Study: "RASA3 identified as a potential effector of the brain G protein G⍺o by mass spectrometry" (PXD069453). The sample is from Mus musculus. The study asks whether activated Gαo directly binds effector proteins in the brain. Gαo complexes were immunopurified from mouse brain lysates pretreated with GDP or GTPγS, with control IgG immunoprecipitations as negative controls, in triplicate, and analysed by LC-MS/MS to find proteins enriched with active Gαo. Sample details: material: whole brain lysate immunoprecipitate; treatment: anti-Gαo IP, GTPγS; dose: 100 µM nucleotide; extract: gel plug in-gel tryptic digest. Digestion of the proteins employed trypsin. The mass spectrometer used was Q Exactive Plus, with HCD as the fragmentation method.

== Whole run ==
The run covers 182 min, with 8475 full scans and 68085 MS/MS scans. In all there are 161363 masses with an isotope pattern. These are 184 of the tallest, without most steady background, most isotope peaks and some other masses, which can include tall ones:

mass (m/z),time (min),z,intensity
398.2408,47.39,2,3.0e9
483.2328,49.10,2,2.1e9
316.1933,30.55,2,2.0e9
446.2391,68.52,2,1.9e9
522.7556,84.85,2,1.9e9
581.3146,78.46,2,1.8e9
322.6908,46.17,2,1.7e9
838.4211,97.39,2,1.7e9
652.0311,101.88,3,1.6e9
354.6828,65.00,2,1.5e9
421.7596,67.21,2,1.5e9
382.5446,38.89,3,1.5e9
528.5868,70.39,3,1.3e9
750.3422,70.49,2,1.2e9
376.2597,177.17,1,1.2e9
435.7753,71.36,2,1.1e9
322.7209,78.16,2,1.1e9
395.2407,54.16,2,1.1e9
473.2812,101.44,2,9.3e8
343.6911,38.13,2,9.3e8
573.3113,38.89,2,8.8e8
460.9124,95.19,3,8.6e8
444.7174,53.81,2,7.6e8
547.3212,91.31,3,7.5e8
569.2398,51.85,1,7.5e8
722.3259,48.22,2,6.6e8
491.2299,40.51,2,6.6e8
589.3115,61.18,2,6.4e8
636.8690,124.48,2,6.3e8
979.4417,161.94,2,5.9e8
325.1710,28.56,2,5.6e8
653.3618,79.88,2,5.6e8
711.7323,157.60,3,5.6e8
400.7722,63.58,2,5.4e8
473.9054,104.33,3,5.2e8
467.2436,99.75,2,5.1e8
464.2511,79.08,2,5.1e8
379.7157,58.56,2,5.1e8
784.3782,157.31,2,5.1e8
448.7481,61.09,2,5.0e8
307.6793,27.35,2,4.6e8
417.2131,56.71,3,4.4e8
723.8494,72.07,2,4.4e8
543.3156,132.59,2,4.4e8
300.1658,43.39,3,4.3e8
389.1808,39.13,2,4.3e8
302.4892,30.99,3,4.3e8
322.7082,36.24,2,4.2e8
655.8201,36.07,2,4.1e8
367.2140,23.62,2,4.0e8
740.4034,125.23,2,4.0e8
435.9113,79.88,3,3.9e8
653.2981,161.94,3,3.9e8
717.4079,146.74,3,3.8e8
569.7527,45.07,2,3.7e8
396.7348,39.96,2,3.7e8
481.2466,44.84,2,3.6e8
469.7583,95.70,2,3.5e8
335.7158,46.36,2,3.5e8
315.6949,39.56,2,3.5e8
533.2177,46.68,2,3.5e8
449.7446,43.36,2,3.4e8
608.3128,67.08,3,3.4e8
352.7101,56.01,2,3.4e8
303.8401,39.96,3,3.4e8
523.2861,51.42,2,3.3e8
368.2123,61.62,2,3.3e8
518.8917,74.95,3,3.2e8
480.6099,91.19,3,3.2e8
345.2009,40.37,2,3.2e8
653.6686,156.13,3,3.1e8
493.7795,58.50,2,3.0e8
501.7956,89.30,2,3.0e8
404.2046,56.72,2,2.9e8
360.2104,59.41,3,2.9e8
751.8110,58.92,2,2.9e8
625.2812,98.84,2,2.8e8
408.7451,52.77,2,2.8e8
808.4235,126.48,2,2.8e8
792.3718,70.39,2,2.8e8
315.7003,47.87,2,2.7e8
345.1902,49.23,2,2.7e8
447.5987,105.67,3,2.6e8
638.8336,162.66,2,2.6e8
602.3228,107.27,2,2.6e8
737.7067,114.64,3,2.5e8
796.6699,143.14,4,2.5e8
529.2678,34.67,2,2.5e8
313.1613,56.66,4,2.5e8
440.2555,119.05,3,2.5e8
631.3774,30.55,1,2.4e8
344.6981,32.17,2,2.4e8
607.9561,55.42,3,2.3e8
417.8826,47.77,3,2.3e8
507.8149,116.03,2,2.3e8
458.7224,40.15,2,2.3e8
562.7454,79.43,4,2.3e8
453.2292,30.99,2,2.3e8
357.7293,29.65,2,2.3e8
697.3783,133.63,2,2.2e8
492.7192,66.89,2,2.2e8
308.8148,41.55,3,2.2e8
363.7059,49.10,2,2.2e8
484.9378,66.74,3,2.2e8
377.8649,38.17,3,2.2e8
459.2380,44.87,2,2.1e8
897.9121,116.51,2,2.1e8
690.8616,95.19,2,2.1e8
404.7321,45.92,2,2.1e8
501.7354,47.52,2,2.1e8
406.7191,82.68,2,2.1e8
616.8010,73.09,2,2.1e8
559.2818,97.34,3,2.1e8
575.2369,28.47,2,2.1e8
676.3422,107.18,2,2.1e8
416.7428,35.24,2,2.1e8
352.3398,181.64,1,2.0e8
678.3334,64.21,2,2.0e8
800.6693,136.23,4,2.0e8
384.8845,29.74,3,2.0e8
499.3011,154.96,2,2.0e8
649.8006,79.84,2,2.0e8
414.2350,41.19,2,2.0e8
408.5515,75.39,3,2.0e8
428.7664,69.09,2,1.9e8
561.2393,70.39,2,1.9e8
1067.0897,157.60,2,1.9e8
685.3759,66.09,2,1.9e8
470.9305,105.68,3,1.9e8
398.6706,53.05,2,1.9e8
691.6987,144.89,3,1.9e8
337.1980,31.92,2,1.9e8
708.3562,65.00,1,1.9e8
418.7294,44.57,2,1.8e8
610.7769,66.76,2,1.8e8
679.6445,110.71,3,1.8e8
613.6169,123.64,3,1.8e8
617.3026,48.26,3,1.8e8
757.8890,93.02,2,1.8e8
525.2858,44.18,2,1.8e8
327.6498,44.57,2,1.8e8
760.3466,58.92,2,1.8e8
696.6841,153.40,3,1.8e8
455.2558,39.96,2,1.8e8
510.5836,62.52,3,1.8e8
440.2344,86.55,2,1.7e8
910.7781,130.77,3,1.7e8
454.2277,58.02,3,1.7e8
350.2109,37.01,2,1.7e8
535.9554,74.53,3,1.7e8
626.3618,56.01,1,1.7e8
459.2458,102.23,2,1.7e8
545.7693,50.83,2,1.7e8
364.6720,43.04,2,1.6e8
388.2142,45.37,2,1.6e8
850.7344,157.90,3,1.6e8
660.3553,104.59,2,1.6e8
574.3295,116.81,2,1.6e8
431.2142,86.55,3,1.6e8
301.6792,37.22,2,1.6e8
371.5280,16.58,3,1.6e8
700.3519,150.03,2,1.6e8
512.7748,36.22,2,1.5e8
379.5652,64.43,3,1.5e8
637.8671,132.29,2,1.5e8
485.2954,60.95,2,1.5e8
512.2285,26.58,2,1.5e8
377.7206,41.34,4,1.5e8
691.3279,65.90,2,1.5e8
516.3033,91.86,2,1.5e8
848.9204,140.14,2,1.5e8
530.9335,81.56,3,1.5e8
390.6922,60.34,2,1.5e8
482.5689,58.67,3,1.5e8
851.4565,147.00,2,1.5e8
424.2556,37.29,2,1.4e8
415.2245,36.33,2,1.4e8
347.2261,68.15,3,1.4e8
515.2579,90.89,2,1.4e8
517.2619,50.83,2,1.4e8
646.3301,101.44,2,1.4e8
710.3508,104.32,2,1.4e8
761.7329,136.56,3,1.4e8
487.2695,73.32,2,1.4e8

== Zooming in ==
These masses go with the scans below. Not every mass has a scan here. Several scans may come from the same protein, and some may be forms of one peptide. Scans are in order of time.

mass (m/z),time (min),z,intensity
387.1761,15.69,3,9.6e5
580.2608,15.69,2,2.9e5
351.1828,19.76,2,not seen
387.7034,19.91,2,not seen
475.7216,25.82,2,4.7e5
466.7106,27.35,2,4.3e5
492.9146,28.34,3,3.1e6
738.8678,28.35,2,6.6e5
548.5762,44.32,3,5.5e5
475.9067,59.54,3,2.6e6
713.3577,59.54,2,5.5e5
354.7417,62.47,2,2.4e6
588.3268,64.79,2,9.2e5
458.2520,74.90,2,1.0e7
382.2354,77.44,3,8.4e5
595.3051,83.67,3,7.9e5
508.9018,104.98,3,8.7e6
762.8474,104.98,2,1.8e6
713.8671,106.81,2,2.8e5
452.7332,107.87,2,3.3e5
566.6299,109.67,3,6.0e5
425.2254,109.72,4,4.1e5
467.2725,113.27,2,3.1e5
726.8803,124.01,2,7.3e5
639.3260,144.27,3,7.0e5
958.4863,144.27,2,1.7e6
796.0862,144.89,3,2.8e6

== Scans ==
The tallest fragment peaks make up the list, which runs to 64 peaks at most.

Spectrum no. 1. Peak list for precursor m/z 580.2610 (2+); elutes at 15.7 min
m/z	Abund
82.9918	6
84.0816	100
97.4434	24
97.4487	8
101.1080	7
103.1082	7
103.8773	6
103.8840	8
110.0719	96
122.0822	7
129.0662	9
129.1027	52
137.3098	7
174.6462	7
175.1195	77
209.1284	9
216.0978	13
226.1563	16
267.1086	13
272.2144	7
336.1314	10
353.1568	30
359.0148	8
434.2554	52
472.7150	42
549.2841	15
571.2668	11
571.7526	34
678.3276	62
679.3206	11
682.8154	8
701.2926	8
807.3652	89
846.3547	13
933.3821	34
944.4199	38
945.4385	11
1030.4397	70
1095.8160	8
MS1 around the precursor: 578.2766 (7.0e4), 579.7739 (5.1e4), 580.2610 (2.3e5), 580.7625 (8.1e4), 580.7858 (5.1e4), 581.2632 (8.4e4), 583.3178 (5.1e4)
Assignments: 84.08: imm(K-17), 110.07: imm(H), 807.37: y6, 175.12: y1, 678.33: y5, 434.26: y3, 472.72: y7^2+, 944.42: y7, 571.75: parent-17^2+, 353.16: b3, 549.28: y4, 216.10: b2, 267.11: internal HE, 571.27: parent-18^2+, 336.13: b3-17, 101.11: imm(K)
Proposed peptide: TNHEEDKMR - almost certain, 99%
From: Nexilin (Nexn, Q7TPW1)

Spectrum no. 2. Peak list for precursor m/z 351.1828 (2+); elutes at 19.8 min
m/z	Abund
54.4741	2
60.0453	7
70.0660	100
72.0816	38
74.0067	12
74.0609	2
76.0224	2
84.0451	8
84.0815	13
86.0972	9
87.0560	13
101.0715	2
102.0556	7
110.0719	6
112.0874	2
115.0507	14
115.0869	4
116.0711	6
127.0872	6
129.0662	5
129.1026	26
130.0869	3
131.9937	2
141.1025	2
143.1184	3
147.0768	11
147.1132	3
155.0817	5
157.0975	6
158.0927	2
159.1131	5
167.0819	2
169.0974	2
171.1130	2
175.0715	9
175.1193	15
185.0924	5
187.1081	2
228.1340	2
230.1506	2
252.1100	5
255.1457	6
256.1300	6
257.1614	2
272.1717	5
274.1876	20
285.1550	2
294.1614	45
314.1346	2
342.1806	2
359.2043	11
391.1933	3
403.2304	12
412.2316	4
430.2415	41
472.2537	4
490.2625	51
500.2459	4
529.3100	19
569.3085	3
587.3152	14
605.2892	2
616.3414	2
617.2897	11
Assignments: 70.07: imm(P), 490.26: y4, 294.16: y5^2+, 72.08: imm(V), 274.19: y2, 175.12: y1, 115.05: b2, 587.32: y5, 87.06: a2, 403.23: y3, 84.05: imm(E-18), 102.06: imm(E), 60.05: imm(S), 127.09: internal GP-28, 157.10: internal PS-28, 185.09: internal PS, 155.08: internal GP, 472.25: y4-18, 569.31: y5-18, 112.09: imm(R-17), 158.09: y1-17, 257.16: y2-17, 167.08: internal PS-18, 342.18: parent-18^2+, 285.16: y5-18^2+, 314.13: internal PSE
Proposed peptide: GGPSEVR - almost certain, 98%
From: Serine/threonine-protein kinase DCLK1 (Dclk1, Q9JLM8)

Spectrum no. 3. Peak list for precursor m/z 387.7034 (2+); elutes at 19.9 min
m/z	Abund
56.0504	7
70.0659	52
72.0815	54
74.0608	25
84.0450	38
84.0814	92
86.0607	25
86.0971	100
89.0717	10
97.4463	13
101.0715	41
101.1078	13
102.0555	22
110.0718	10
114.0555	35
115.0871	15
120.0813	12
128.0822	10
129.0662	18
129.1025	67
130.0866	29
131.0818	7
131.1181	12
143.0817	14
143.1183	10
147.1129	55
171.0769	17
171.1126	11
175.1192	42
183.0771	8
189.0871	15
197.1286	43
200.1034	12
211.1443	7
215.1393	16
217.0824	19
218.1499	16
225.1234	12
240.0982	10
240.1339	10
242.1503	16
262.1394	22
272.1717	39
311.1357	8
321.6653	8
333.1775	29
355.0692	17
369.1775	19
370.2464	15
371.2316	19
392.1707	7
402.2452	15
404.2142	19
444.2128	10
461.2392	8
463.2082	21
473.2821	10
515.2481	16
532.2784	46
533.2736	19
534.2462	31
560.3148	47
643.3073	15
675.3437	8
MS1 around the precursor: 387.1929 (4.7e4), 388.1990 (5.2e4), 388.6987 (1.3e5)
Assignments: 86.10: imm(L/I), 84.08: imm(K-17), 129.10: y1-18, 147.11: y1, 532.28: y5, 101.07: imm(Q), 84.05: imm(E-18), 333.18: y3, 130.09: y1-17, 102.06: a1, 515.25: y5-17, 218.15: y2, 215.14: a2, 101.11: imm(K), 225.12: b2-18, 444.21: y4-17, 461.24: y4
Proposed peptide: ELAQDAK - almost certain, 98%
From: Inositol 1,4,5-trisphosphate-gated calcium channel ITPR1 (Itpr1, P11881)

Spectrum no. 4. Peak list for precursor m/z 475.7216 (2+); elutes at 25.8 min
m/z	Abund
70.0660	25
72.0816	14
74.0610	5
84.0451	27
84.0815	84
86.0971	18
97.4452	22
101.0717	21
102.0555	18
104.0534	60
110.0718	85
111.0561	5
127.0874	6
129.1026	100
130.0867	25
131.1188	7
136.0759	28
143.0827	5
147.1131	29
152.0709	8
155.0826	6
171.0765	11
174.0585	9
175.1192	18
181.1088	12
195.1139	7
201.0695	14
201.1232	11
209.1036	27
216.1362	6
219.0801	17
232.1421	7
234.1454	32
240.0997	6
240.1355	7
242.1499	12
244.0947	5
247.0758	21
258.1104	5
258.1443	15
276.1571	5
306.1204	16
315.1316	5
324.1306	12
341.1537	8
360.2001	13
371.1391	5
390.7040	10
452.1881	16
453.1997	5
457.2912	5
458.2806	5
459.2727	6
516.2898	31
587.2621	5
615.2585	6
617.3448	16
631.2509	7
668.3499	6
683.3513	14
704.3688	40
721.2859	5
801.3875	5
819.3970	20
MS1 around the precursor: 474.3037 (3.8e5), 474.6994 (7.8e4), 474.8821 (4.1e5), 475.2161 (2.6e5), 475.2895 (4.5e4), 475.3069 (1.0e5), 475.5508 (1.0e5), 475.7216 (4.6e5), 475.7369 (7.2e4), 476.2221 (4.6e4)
Assignments: 104.05: imm(M), 704.37: y7, 516.29: y5, 84.05: imm(Q-17), 101.07: imm(Q), 247.08: b2, 819.40: y8, 175.12: y1, 219.08: a2, 617.34: y6, 258.14: internal TGV, 72.08: imm(V), 360.20: y3, 232.14: y2, 240.14: internal TGV-18, 459.27: y4, 801.39: y8-18, 74.06: imm(T)
Proposed peptide: MDSTGVQGR - almost certain, 99%
From: Adenylate cyclase type 1 (Adcy1, O88444)

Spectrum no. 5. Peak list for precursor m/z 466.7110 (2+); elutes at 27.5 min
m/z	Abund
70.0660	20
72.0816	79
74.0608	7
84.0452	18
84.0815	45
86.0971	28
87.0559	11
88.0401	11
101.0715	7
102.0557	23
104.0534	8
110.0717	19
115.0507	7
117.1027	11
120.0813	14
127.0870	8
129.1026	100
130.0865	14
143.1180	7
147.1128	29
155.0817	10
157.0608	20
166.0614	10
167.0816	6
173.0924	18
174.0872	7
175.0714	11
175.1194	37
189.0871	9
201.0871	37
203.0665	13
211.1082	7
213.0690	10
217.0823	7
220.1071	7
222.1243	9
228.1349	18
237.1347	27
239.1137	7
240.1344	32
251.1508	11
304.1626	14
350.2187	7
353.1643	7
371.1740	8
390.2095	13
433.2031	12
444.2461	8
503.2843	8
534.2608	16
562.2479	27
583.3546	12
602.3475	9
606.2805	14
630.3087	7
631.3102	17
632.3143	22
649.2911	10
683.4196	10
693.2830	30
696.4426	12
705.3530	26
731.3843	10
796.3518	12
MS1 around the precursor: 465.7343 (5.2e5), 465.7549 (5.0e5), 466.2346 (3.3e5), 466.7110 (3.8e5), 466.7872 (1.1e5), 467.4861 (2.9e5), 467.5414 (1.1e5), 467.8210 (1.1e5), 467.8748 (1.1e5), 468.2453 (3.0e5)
Assignments: 84.08: imm(K-17), 175.12: y1, 240.13: b2, 693.28: y5, 562.25: y4, 102.06: imm(E), 84.05: a1, 304.16: y2, 433.20: y3, 222.12: b2-18, 104.05: imm(M), 371.17: b3, 353.16: b3-18, 101.07: imm(Q)
Proposed peptide: (-17.03)-QKMEEER - almost certain, 99%
From: Nexilin (Nexn, Q7TPW1)

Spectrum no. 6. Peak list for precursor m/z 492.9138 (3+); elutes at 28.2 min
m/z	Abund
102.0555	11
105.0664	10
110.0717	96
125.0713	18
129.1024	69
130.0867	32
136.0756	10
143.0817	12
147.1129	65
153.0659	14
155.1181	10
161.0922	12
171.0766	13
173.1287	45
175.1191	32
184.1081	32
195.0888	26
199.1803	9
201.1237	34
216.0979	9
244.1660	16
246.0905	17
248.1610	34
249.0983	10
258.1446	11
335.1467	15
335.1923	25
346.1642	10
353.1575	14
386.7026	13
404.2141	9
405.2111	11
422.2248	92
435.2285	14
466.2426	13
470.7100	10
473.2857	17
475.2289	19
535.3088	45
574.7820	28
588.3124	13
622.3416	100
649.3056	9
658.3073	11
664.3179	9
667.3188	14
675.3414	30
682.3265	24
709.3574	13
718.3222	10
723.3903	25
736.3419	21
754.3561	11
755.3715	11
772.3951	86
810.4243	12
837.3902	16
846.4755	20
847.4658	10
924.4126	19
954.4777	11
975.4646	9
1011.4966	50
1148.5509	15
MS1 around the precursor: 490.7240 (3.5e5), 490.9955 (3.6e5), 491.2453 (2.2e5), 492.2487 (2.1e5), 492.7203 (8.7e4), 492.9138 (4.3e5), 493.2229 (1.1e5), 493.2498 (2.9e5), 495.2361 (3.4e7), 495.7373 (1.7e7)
Assignments: 622.34: y6, 110.07: imm(H), 422.22: y4, 129.10: y1-18, 147.11: y1, 1011.50: y11, 173.13: a2, 535.31: y5, 248.16: y2, 201.12: b2, 130.09: y1-17, 574.78: y12^2+, 195.09: internal HG, 335.19: y3, 723.39: y7, 682.33: y14^2+, 736.34: b8-18, 924.41: b10-18, 837.39: b9-18, 335.15: internal SQH-18, 1148.55: y12, 667.32: b7, 353.16: internal SQH, 466.24: b4, 810.42: y8, 754.36: b8, 954.48: y10, 404.21: y4-18, 649.31: b7-18, 216.10: internal SQ
Proposed peptide: ISQHGGSSTSLSSTK - almost certain, 99%
From: Serine/threonine-protein kinase DCLK1 (Dclk1, Q9JLM8)

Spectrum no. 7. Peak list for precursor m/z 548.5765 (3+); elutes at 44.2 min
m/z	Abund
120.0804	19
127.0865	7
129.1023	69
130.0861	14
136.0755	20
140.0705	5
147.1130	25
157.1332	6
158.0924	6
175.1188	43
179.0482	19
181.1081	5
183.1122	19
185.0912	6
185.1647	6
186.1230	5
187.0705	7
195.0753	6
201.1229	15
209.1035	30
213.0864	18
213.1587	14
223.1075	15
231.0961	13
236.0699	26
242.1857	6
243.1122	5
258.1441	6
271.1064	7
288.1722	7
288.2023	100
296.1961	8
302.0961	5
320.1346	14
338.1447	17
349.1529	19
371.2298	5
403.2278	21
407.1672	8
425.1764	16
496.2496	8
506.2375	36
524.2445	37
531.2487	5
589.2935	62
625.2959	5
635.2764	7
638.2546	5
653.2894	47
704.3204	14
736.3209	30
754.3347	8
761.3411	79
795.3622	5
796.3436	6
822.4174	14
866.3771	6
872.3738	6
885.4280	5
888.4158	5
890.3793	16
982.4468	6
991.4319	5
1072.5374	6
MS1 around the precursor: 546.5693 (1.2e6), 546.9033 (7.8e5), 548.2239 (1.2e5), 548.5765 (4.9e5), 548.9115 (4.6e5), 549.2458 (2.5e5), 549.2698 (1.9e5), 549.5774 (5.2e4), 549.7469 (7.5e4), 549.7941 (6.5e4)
Assignments: 288.20: y2, 761.34: y7, 589.29: y5, 653.29: b6, 175.12: y1, 524.24: b5, 506.24: b5-18, 209.10: b2, 736.32: b7-18, 403.23: y3, 213.09: internal ET-18, 338.14: b3, 890.38: y8, 425.18: b4, 704.32: y6, 320.13: b3-18, 231.10: internal ET, 754.33: b7, 496.25: a5, 407.17: b4-18, 635.28: b6-18, 187.07: internal EG, 158.09: y1-17, 872.37: y8-18, 302.10: internal EGD, 625.30: a6, 181.11: a2, 991.43: y9
Proposed peptide: HAESVETEGDGEDLR - almost certain, 99%
From: RWD domain-containing protein 2A (Rwdd2a, Q9D9S3)

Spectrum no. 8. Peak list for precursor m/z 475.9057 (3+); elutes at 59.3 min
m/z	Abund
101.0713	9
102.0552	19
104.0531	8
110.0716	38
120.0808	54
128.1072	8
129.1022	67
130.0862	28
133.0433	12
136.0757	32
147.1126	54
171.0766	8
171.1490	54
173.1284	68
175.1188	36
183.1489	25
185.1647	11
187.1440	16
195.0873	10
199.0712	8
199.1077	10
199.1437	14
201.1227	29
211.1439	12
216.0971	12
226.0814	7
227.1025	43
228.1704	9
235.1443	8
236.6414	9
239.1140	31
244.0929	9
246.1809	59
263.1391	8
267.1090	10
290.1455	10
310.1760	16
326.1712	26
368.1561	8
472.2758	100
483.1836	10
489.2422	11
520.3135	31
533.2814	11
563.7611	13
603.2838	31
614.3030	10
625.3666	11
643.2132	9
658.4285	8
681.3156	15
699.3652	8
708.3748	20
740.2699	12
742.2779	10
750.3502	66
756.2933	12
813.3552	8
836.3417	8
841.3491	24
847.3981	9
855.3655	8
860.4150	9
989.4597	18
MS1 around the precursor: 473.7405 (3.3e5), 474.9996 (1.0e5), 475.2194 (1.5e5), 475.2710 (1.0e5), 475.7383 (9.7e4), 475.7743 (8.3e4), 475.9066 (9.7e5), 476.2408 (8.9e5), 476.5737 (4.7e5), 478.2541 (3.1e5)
Assignments: 472.28: y4, 129.10: y1-18, 246.18: y2, 147.11: y1, 171.15: a2, 110.07: imm(H), 130.09: y1-17, 326.17: internal PEV, 841.35: b7, 102.06: imm(E), 989.46: y8, 681.32: b6, 199.14: b2, 563.76: y9^2+, 133.04: imm(C(cam)), 483.18: internal THED, 228.17: y2-18, 236.64: y4^2+, 860.42: y7, 368.16: internal THE, 813.36: a7
Proposed peptide: VVTHEDC(+57.02)IPEVK - almost certain, 99%
From: Inositol 1,4,5-trisphosphate-gated calcium channel ITPR1 (Itpr1, P11881)

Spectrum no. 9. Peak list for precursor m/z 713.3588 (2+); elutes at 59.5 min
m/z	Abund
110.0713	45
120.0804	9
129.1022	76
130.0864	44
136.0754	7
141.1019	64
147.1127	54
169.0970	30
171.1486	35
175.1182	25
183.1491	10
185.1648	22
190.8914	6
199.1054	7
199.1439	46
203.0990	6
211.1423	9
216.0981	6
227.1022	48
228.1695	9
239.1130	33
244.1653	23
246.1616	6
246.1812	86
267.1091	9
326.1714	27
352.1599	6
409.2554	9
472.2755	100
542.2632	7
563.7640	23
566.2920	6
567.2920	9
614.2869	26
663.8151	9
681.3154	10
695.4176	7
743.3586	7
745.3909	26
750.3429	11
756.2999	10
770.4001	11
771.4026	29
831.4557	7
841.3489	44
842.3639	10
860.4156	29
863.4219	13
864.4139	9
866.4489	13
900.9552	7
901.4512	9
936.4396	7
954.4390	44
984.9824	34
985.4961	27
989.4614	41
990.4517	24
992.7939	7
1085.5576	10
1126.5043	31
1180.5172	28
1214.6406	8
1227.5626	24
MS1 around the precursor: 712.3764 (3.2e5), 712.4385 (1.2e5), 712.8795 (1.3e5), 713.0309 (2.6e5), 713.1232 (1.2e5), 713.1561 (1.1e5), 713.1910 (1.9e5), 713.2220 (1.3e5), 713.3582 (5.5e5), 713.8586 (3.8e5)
Same neutral mass as scan 8, at another charge and at about the same time. Recurring here: that scan's b6, b7, y1, y2, y4, y7, y8 and y9^2+.
Assignments: 472.28: y4, 246.18: y2, 129.10: y1-18, 147.11: y1, 227.10: internal PE, 199.14: b2, 110.07: imm(H), 841.35: b7, 954.44: b8, 130.09: y1-17, 989.46: y8, 171.15: a2, 239.11: internal TH, 1126.50: y9, 860.42: y7, 1180.52: b10, 326.17: internal PEV, 614.29: y10^2+, 745.39: y6, 1227.56: y10, 563.76: y9^2+, 183.15: internal IP-28, 681.32: b6, 228.17: y2-18, 211.14: internal IP, 267.11: internal HE, 663.82: y11^2+, 199.11: internal PE-28, 566.29: b5
Proposed peptide: VVTHEDC(+57.02)IPEVK - almost certain, 99%
From: Inositol 1,4,5-trisphosphate-gated calcium channel ITPR1 (Itpr1, P11881)

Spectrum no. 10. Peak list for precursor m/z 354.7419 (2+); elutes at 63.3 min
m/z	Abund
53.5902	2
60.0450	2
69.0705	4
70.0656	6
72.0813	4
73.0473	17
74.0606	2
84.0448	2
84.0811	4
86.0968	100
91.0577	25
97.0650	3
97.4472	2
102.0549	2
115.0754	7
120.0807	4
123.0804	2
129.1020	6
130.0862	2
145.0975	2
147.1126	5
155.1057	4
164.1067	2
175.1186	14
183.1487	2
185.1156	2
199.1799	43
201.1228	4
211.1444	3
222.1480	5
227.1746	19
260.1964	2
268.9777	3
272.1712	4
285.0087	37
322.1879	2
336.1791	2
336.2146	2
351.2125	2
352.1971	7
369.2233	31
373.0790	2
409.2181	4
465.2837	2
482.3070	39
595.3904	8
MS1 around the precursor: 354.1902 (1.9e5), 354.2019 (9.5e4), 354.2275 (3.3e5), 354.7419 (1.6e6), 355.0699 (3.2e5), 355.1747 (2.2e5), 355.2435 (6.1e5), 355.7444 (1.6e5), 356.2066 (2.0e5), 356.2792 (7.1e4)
Assignments: -
Proposed peptide: no confident match

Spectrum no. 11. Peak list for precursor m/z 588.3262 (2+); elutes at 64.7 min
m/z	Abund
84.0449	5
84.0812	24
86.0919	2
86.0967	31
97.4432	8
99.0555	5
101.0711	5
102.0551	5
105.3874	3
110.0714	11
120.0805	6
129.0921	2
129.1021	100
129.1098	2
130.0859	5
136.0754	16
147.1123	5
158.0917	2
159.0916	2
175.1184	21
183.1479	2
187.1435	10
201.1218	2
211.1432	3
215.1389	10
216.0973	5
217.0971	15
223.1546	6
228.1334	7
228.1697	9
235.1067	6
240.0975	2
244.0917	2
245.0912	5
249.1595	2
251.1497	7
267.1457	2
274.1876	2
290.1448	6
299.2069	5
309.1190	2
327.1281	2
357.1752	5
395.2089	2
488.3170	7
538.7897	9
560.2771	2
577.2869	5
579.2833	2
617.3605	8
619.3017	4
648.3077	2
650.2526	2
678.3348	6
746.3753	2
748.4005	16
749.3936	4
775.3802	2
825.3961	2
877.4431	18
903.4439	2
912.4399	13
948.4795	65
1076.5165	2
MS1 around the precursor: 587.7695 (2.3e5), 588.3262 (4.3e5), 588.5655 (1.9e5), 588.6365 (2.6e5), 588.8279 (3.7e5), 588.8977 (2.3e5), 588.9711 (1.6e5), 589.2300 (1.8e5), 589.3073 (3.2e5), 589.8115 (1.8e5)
Assignments: 948.48: y8, 86.10: imm(L/I), 84.08: imm(K-17), 175.12: y1, 877.44: y7, 748.40: y6, 228.17: b2, 538.79: y9^2+, 617.36: y5, 488.32: y4, 102.06: imm(E), 84.04: imm(E-18), 299.21: b3, 211.14: b2-17, 158.09: y1-17, 274.19: y2
Proposed peptide: VKAEMETLVR - almost certain, 99%
From: Dihydropyrimidinase-related protein 5 (Dpysl5, Q9EQF6)

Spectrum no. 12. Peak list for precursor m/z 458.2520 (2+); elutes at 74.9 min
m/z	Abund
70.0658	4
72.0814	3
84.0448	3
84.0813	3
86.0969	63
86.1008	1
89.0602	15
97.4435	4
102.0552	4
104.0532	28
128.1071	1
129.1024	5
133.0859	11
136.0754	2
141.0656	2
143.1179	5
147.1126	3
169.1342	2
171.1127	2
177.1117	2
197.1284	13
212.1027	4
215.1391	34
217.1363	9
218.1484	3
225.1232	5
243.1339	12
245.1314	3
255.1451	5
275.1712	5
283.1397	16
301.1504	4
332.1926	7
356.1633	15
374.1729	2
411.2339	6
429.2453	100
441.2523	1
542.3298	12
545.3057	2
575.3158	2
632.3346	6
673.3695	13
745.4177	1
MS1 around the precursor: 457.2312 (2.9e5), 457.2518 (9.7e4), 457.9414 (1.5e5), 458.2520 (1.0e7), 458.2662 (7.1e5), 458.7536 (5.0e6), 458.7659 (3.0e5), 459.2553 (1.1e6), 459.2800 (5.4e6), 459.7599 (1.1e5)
Assignments: 429.25: y5, 86.10: imm(L/I), 215.14: a2, 104.05: imm(M), 283.14: internal PGGA, 356.16: b3-18, 673.37: y7, 243.13: b2, 542.33: y6, 217.14: internal LM-28, 332.19: y4, 225.12: b2-18, 275.17: y3, 129.10: y1-18, 212.10: internal PGG, 70.07: imm(P), 102.06: a1, 84.04: imm(E-18), 245.13: internal LM, 84.08: imm(K-17), 147.11: y1, 218.15: y2, 374.17: b3
Proposed peptide: ELMIPGGAK - almost certain, 99%
From: Dihydropyrimidinase-related protein 5 (Dpysl5, Q9EQF6)

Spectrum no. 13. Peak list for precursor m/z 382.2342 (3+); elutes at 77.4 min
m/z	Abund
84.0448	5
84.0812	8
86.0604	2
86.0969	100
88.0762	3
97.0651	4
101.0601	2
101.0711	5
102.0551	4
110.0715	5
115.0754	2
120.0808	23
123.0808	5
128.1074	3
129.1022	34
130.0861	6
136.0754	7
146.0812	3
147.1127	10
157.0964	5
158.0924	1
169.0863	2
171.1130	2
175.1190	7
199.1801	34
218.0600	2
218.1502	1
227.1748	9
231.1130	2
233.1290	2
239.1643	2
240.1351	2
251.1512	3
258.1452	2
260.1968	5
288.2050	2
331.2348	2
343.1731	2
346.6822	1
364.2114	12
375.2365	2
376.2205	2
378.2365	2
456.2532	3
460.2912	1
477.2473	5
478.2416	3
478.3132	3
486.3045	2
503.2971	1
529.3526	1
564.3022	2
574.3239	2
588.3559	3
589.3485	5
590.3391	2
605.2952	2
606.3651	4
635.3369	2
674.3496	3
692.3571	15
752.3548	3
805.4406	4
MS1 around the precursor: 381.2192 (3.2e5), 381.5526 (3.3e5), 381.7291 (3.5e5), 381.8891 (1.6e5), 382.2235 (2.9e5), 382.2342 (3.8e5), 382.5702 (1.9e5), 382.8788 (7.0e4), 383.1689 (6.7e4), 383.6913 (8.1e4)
Assignments: 86.10: imm(L/I), 199.18: a2, 129.10: y1-18, 692.36: y6, 147.11: y1, 227.17: b2, 84.08: imm(K-17), 130.09: y1-17, 260.20: y2, 805.44: y7, 674.35: y6-18, 346.68: y6^2+
Proposed peptide: IIILDDTTLK - highly likely, 85%
From: Ras-related protein Rab-7b (Rab7b, Q8VEA8)

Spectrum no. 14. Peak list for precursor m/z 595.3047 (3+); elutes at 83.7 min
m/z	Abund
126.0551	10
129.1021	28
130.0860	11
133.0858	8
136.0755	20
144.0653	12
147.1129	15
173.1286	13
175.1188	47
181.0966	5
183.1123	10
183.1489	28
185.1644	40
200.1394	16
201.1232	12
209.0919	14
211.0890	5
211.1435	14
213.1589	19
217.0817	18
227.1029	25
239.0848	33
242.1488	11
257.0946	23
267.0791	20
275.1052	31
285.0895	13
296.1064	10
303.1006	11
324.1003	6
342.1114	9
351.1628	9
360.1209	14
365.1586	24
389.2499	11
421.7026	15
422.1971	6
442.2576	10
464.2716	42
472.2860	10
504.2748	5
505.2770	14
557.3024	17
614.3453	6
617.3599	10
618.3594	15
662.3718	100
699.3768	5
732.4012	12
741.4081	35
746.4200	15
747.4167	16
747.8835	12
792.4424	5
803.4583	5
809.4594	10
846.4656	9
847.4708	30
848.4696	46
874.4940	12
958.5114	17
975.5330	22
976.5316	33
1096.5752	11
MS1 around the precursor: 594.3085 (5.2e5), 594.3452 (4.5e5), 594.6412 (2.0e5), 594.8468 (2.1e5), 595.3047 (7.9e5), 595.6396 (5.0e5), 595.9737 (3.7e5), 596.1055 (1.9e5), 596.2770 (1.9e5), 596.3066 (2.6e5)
Assignments: 662.37: y12^2+, 175.12: y1, 464.27: y8^2+, 741.41: y14^2+, 275.11: a2, 557.30: y10^2+, 360.12: b3, 285.09: b2-18, 144.07: a1, 732.40: y14-18^2+, 1096.58: y10-17, 303.10: b2, 809.46: y7-17, 472.29: y4, 342.11: b3-18
Proposed peptide: (+42.01)-EMGTPLADTPTRPVTR - less likely, 30%
From: Dihydropyrimidinase-related protein 5 (Dpysl5, Q9EQF6), if the peptide is right

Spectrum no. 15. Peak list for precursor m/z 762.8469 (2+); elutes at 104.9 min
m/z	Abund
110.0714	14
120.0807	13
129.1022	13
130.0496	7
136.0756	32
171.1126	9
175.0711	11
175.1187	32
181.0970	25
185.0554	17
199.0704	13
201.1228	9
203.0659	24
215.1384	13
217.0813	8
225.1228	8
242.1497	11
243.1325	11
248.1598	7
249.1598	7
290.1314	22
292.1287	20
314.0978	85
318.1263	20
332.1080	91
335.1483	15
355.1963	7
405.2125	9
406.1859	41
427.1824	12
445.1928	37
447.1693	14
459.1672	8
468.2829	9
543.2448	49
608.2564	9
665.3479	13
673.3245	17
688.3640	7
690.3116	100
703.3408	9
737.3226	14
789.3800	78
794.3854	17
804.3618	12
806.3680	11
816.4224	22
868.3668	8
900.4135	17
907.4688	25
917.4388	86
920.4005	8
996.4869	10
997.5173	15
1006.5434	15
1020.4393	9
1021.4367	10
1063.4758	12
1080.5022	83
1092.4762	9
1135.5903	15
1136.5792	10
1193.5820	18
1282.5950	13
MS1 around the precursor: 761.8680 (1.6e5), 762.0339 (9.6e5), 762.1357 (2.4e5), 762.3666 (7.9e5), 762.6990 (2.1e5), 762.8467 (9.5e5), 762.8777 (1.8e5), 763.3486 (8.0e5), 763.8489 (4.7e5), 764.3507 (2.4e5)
Assignments: 690.31: y5, 332.11: b3, 917.44: y7, 314.10: b3-18, 1080.50: y8, 789.38: y6, 543.24: y4, 406.19: y3, 445.19: b4, 136.08: imm(Y), 175.12: y1, 203.07: b2, 292.13: internal YQ, 318.13: y2-17, 1193.58: y9, 185.06: b2-18, 900.41: y7-17, 335.15: y2, 110.07: imm(H), 120.08: imm(F), 199.07: internal SE-18, 215.14: internal EL-28, 427.18: b4-18, 1063.48: y8-17, 243.13: internal EL, 175.07: a2, 608.26: b5, 405.21: internal LYQ, 225.12: internal EL-18, 217.08: internal SE
Proposed peptide: DSELYQVFHAC(+57.02)R - almost certain, 99%
From: Dihydropyrimidinase-related protein 5 (Dpysl5, Q9EQF6)

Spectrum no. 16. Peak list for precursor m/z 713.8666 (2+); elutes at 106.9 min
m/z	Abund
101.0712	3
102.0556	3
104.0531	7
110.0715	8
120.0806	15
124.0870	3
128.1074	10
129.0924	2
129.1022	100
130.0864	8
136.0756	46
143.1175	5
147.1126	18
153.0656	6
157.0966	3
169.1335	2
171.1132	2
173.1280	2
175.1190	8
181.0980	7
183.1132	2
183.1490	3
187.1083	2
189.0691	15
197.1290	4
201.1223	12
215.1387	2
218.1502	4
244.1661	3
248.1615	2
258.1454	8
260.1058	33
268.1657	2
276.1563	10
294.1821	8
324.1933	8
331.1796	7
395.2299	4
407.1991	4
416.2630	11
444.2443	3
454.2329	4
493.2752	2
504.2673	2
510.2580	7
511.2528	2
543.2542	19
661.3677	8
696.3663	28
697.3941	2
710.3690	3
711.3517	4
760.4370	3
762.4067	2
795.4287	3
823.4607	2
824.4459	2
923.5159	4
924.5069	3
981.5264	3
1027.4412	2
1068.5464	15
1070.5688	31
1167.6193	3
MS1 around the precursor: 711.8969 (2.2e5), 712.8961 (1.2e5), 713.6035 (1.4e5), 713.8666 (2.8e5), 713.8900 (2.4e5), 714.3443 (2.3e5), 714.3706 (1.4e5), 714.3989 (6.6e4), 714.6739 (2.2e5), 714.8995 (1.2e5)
Assignments: 129.10: y1-18, 260.11: b3, 147.11: y1, 120.08: imm(F), 189.07: b2, 1068.55: y10, 258.15: internal AVS, 130.09: y1-17, 294.18: y2, 104.05: imm(M), 510.26: y4, 710.37: y6, 1167.62: y11, 981.53: y9, 924.51: y8, 823.46: y7
Proposed peptide: MGAVSGTLTVTDFK - almost certain, 99%
From: Phosphatidylinositol-3-phosphate phosphatase MTMR1 (Mtmr1, Q9Z2C4)

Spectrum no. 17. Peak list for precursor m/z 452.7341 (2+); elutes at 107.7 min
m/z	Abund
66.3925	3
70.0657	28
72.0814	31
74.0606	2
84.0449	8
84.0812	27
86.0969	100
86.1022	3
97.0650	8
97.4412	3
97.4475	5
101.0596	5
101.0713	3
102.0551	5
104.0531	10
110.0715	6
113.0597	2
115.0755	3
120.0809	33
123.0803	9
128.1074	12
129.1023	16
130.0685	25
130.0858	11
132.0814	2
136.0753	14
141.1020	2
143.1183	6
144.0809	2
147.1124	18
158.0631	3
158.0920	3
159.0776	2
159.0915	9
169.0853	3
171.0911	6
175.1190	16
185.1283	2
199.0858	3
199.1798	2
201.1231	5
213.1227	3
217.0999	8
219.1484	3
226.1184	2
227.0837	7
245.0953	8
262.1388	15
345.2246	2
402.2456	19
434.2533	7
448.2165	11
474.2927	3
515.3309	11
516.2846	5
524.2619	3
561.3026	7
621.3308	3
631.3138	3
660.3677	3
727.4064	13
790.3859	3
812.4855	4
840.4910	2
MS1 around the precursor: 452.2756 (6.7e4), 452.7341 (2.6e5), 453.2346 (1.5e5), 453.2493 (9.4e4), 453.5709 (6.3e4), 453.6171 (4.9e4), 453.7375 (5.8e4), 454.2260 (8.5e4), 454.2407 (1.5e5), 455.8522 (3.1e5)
Assignments: 86.10: imm(L/I), 72.08: imm(V), 84.08: imm(K-17), 130.07: a1, 147.11: y1, 129.10: y1-18, 262.14: y2, 448.22: y3, 130.09: y1-17, 104.05: imm(M), 159.09: imm(W), 245.10: b2, 217.10: a2, 227.08: b2-18, 561.30: y4, 660.37: y5, 158.06: b1
Proposed peptide: (+26.02)-MSVIWDK - highly likely, 90%
From: Dihydropyrimidinase-related protein 2 (Dpysl2, O08553) (or a close relative)

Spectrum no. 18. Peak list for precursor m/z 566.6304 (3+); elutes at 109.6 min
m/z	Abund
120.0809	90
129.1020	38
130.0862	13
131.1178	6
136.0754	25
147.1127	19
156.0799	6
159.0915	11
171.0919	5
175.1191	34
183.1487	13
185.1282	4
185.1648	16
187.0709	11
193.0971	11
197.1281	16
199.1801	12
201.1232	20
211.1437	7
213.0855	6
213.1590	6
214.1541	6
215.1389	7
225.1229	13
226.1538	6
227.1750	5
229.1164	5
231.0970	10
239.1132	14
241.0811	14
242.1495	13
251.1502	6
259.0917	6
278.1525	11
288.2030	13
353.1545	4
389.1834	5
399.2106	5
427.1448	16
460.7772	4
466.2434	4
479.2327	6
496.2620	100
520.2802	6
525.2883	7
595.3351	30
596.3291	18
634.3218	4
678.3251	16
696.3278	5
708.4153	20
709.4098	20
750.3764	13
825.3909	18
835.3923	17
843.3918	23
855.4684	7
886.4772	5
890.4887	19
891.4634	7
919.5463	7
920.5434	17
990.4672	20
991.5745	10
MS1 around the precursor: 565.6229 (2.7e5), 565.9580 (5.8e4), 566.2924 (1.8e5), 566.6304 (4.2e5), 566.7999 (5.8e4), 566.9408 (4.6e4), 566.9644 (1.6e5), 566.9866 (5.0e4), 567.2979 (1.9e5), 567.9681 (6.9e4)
Assignments: 496.26: y4, 120.08: imm(F), 175.12: y1, 595.34: y5, 843.39: b7, 708.42: y6, 990.47: b8, 825.39: b7-18, 197.13: internal VP, 678.33: b6-18, 185.16: internal IV-28, 239.11: b2, 231.10: internal ET, 855.47: y7, 213.09: internal ET-18, 213.16: internal IV, 479.23: y4-17, 399.21: y3, 696.33: b6, 353.15: b3, 466.24: b4
Proposed peptide: THNIETFFIVPSHR - almost certain, 99%
From: Adenylate cyclase type 1 (Adcy1, O88444)

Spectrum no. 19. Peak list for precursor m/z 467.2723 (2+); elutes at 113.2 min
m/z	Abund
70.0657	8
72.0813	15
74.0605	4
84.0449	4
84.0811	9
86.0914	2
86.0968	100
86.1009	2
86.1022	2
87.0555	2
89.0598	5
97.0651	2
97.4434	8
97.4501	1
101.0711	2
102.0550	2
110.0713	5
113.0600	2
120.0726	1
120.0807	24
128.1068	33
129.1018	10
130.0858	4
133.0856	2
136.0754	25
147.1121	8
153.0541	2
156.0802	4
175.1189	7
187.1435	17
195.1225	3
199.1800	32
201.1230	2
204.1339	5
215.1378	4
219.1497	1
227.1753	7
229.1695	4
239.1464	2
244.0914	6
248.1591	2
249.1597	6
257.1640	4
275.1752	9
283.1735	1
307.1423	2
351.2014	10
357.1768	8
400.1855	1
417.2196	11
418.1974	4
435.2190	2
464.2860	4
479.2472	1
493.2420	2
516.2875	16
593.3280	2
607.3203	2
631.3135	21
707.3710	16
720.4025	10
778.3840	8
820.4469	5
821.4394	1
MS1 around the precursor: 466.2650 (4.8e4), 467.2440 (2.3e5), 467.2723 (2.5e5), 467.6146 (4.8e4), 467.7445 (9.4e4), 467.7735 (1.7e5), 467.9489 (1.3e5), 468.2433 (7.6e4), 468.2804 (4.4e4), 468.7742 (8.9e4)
Assignments: 86.10: imm(L/I), 199.18: a2, 120.08: imm(F), 707.37: y6, 351.20: y3, 129.10: y1-18, 84.08: imm(K-17), 147.11: y1, 357.18: internal LNE, 227.18: b2, 244.09: internal NE, 204.13: y2, 820.45: y7, 130.09: y1-17, 84.04: imm(E-18), 464.29: y4, 102.06: imm(E), 87.06: imm(N), 593.33: y5
Proposed peptide: LLNELFGK - almost certain, 99%
From: Adenylate cyclase type 1 (Adcy1, O88444)

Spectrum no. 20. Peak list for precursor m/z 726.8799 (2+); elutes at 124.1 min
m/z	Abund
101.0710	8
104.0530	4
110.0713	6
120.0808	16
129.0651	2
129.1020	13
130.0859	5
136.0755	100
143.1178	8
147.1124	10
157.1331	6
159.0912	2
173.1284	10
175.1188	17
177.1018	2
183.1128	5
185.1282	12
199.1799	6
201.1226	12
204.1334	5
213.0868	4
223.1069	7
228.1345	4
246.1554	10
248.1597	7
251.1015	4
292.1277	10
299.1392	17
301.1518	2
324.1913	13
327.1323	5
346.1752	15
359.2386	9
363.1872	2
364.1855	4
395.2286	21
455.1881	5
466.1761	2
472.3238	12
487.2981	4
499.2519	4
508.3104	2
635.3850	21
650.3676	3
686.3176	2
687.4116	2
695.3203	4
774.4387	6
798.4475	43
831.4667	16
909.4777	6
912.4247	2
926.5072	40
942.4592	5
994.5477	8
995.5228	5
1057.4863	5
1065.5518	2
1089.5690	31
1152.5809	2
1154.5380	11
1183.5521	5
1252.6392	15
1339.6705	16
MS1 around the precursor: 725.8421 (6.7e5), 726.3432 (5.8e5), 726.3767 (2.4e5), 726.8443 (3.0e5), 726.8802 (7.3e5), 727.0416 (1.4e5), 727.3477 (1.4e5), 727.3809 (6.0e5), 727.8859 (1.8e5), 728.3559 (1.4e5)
Assignments: 136.08: imm(Y), 798.45: y6, 926.51: y7, 1089.57: y8, 635.39: y5, 175.12: y1, 299.14: internal YY-28, 1339.67: y10, 346.18: b3-18, 1252.64: y9, 472.32: y4, 201.12: b2, 185.13: internal IA, 173.13: a2, 292.13: internal YQ, 246.16: y2, 359.24: y3, 101.07: imm(Q), 223.11: internal SY-28, 909.48: y7-17, 157.13: internal IA-28, 455.19: internal YYQ, 327.13: internal YY, 183.11: b2-18, 251.10: internal SY, 364.19: b3
Proposed peptide: ISYYQYYLIAR - almost certain, 99%
From: Long-chain-fatty-acid--CoA ligase ACSBG1 (Acsbg1, Q99PU5)
Likely co-fragmented peptide: KHEALMSDLSAYGSSIQALR [z=3] - 487.30: y4, 687.41: y6, 831.47: y8, 912.42: b8

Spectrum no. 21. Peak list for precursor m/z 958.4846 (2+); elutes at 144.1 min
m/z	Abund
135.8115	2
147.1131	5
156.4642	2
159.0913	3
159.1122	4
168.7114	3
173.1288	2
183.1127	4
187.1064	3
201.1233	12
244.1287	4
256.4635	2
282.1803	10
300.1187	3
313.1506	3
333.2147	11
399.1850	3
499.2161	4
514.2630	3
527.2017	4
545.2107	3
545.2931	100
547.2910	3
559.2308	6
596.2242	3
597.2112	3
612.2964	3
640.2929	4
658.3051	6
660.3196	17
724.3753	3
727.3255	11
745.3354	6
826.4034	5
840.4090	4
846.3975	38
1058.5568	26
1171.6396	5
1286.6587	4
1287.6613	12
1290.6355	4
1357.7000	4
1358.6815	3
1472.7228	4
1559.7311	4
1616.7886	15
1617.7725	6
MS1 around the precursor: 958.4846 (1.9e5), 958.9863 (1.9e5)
Assignments: 545.29: y5, 846.40: y7, 1058.56: y9, 660.32: y6, 1616.79: y15, 201.12: b2, 333.21: y3, 727.33: b8-18, 282.18: b3-18, 745.34: b8, 1171.64: y10, 147.11: y1, 1357.70: y12, 1286.66: y11, 1472.72: y13, 840.41: b9-18, 159.11: internal SV-28, 183.11: b2-18, 244.13: internal SVG, 300.12: internal PDS, 187.11: internal SV, 399.19: internal PDSV, 612.30: b7-18, 159.09: imm(W), 514.26: internal VIWD, 173.13: a2
Proposed peptide: ISVGSDADLVIWDPDSVK - almost certain, 99%
From: Dihydropyrimidinase-related protein 2 (Dpysl2, O08553)

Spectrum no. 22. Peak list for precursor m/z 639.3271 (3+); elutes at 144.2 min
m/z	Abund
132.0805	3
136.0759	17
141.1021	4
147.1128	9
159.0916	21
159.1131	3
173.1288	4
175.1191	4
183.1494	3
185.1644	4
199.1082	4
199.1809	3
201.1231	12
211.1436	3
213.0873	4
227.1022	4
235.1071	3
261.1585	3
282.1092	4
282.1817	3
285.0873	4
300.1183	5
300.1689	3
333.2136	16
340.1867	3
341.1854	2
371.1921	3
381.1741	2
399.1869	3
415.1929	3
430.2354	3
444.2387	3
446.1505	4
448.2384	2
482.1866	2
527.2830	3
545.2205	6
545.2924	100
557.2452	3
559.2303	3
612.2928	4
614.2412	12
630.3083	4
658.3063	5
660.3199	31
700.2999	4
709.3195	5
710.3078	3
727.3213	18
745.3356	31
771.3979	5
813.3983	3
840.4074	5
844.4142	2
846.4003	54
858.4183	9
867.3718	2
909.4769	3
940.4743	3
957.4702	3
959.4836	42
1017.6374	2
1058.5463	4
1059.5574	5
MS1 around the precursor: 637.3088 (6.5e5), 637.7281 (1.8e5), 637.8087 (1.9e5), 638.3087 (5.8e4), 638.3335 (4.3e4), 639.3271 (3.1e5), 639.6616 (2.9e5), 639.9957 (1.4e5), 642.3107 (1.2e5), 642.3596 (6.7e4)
Same neutral mass as scan 21, at another charge and at about the same time. The peaks in common include that scan's b2, b8, y1, y3, y5, y6, y7 and y9.
Assignments: 545.29: y5, 846.40: y7, 959.48: y8, 660.32: y6, 745.34: b8, 159.09: imm(W), 727.32: b8-18, 333.21: y3, 201.12: b2, 147.11: y1, 858.42: b9, 300.12: internal PDS, 840.41: b9-18, 1059.56: y9 isotope, 630.31: b7, 213.09: internal DP, 282.11: internal PDS-18, 173.13: a2, 612.29: b7-18, 1058.55: y9, 527.28: y5-18, 415.19: y7-17^2+, 399.19: internal PDSV, 300.17: internal IW, 282.18: b3-18, 448.24: y4
Proposed peptide: ISVGSDADLVIWDPDSVK - almost certain, 99%
From: Dihydropyrimidinase-related protein 2 (Dpysl2, O08553)

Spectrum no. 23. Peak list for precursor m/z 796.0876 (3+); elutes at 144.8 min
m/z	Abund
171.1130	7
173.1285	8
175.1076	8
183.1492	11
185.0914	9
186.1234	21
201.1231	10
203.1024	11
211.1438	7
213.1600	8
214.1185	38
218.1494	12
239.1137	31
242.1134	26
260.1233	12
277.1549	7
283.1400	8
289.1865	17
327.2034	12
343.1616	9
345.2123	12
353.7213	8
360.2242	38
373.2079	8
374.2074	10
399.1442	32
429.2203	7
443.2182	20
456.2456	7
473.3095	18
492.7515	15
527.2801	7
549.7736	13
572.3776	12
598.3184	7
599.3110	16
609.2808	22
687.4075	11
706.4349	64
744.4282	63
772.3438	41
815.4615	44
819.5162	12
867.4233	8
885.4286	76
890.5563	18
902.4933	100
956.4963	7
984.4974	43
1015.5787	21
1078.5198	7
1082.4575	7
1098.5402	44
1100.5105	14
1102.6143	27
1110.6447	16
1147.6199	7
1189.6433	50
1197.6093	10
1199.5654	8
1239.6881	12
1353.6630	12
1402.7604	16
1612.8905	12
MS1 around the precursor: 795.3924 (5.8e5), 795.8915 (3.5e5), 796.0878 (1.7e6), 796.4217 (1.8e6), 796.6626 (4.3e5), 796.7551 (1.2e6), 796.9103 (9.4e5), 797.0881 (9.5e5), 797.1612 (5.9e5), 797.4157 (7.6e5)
Assignments: 902.49: y10, 885.43: b7, 744.43: y8, 1189.64: y13, 1098.54: b9, 815.46: y9, 984.50: b8, 772.34: b6, 214.12: internal VN, 360.22: y4, 399.14: b3, 239.11: b2, 1102.61: y12, 609.28: b5, 186.12: internal VN-28, 1015.58: y11, 443.22: b7^2+, 473.31: y5, 289.19: y3, 1402.76: y15, 599.31: b10^2+, 492.75: b8^2+, 549.77: b9^2+, 572.38: y6, 1353.66: b12-18, 218.15: y2, 327.20: internal LVN, 183.15: internal PI-28, 687.41: y7, 374.21: internal PIY, 1197.61: b10, 201.12: y2-17, 343.16: internal AGDV, 213.16: internal LV, 867.42: b7-18, 277.15: internal IY, 211.14: internal PI, 956.50: a8
Proposed peptide: THC(+57.02)PIYLVNVSSISAGDVIAAAK - almost certain, 99%
From: Dihydropyrimidinase-related protein 5 (Dpysl5, Q9EQF6)

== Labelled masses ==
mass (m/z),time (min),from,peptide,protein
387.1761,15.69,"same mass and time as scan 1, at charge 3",TNHEEDKMR,Nexn
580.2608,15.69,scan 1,TNHEEDKMR,Nexn
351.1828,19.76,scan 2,GGPSEVR,Dclk1
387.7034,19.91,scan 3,ELAQDAK,Itpr1
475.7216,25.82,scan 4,MDSTGVQGR,Adcy1
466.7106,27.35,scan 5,(-17.03)-QKMEEER,Nexn
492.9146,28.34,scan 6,ISQHGGSSTSLSSTK,Dclk1
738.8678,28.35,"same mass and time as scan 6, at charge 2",ISQHGGSSTSLSSTK,Dclk1
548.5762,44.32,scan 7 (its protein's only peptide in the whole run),HAESVETEGDGEDLR,Rwdd2a (rests on one peptide)
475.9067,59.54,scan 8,VVTHEDC(+57.02)IPEVK,Itpr1
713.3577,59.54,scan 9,VVTHEDC(+57.02)IPEVK,Itpr1
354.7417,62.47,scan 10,unlabelled,-
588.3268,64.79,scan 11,VKAEMETLVR,Dpysl5
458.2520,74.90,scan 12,ELMIPGGAK,Dpysl5
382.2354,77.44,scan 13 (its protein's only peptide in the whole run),IIILDDTTLK,Rab7b (rests on one peptide)
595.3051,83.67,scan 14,(+42.01)-EMGTPLADTPTRPVTR (only a guess),"Dpysl5, if the peptide is right"
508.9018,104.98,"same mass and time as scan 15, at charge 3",DSELYQVFHAC(+57.02)R,Dpysl5
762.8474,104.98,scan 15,DSELYQVFHAC(+57.02)R,Dpysl5
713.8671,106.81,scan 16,MGAVSGTLTVTDFK,Mtmr1
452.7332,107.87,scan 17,(+26.02)-MSVIWDK,Dpysl2 (or a close relative)
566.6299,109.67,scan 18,THNIETFFIVPSHR,Adcy1
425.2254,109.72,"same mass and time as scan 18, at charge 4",THNIETFFIVPSHR,Adcy1
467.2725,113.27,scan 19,LLNELFGK,Adcy1
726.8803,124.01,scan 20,ISYYQYYLIAR,Acsbg1
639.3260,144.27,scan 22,ISVGSDADLVIWDPDSVK,Dpysl2
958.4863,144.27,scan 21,ISVGSDADLVIWDPDSVK,Dpysl2
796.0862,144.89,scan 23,THC(+57.02)PIYLVNVSSISAGDVIAAAK,Dpysl5

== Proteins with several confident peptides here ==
- Scans 1 and 5: 2 peptides of Nexilin (Nexn, Q7TPW1). These scans cover residues 136-144 and 315-321 of its 607 residues.
- Scans 2 and 6: 2 peptides of Serine/threonine-protein kinase DCLK1 (Dclk1, Q9JLM8). These scans cover residues 171-177 and 346-360 of its 756 residues.
- Scans 3, 8 and 9: 2 peptides of Inositol 1,4,5-trisphosphate-gated calcium channel ITPR1 (Itpr1, P11881). These scans cover residues 714-720 and 1408-1419 of its 2749 residues.
- Scans 4, 18 and 19: 3 peptides of Adenylate cyclase type 1 (Adcy1, O88444). These scans cover residues 326-333, 467-480 and 1008-1016 of its 1118 residues.
- Scans 11, 12, 15 and 23: 4 peptides of Dihydropyrimidinase-related protein 5 (Dpysl5, Q9EQF6). These scans cover residues 41-49, 141-150, 171-182 and 239-261 of its 564 residues. Scan 14 may belong here too.
- Scans 17, 21 and 22: 2 peptides of Dihydropyrimidinase-related protein 2 (Dpysl2, O08553). These scans cover residues 362-368 and 401-418 of its 572 residues. 1 of the peptides could also come from a close relative.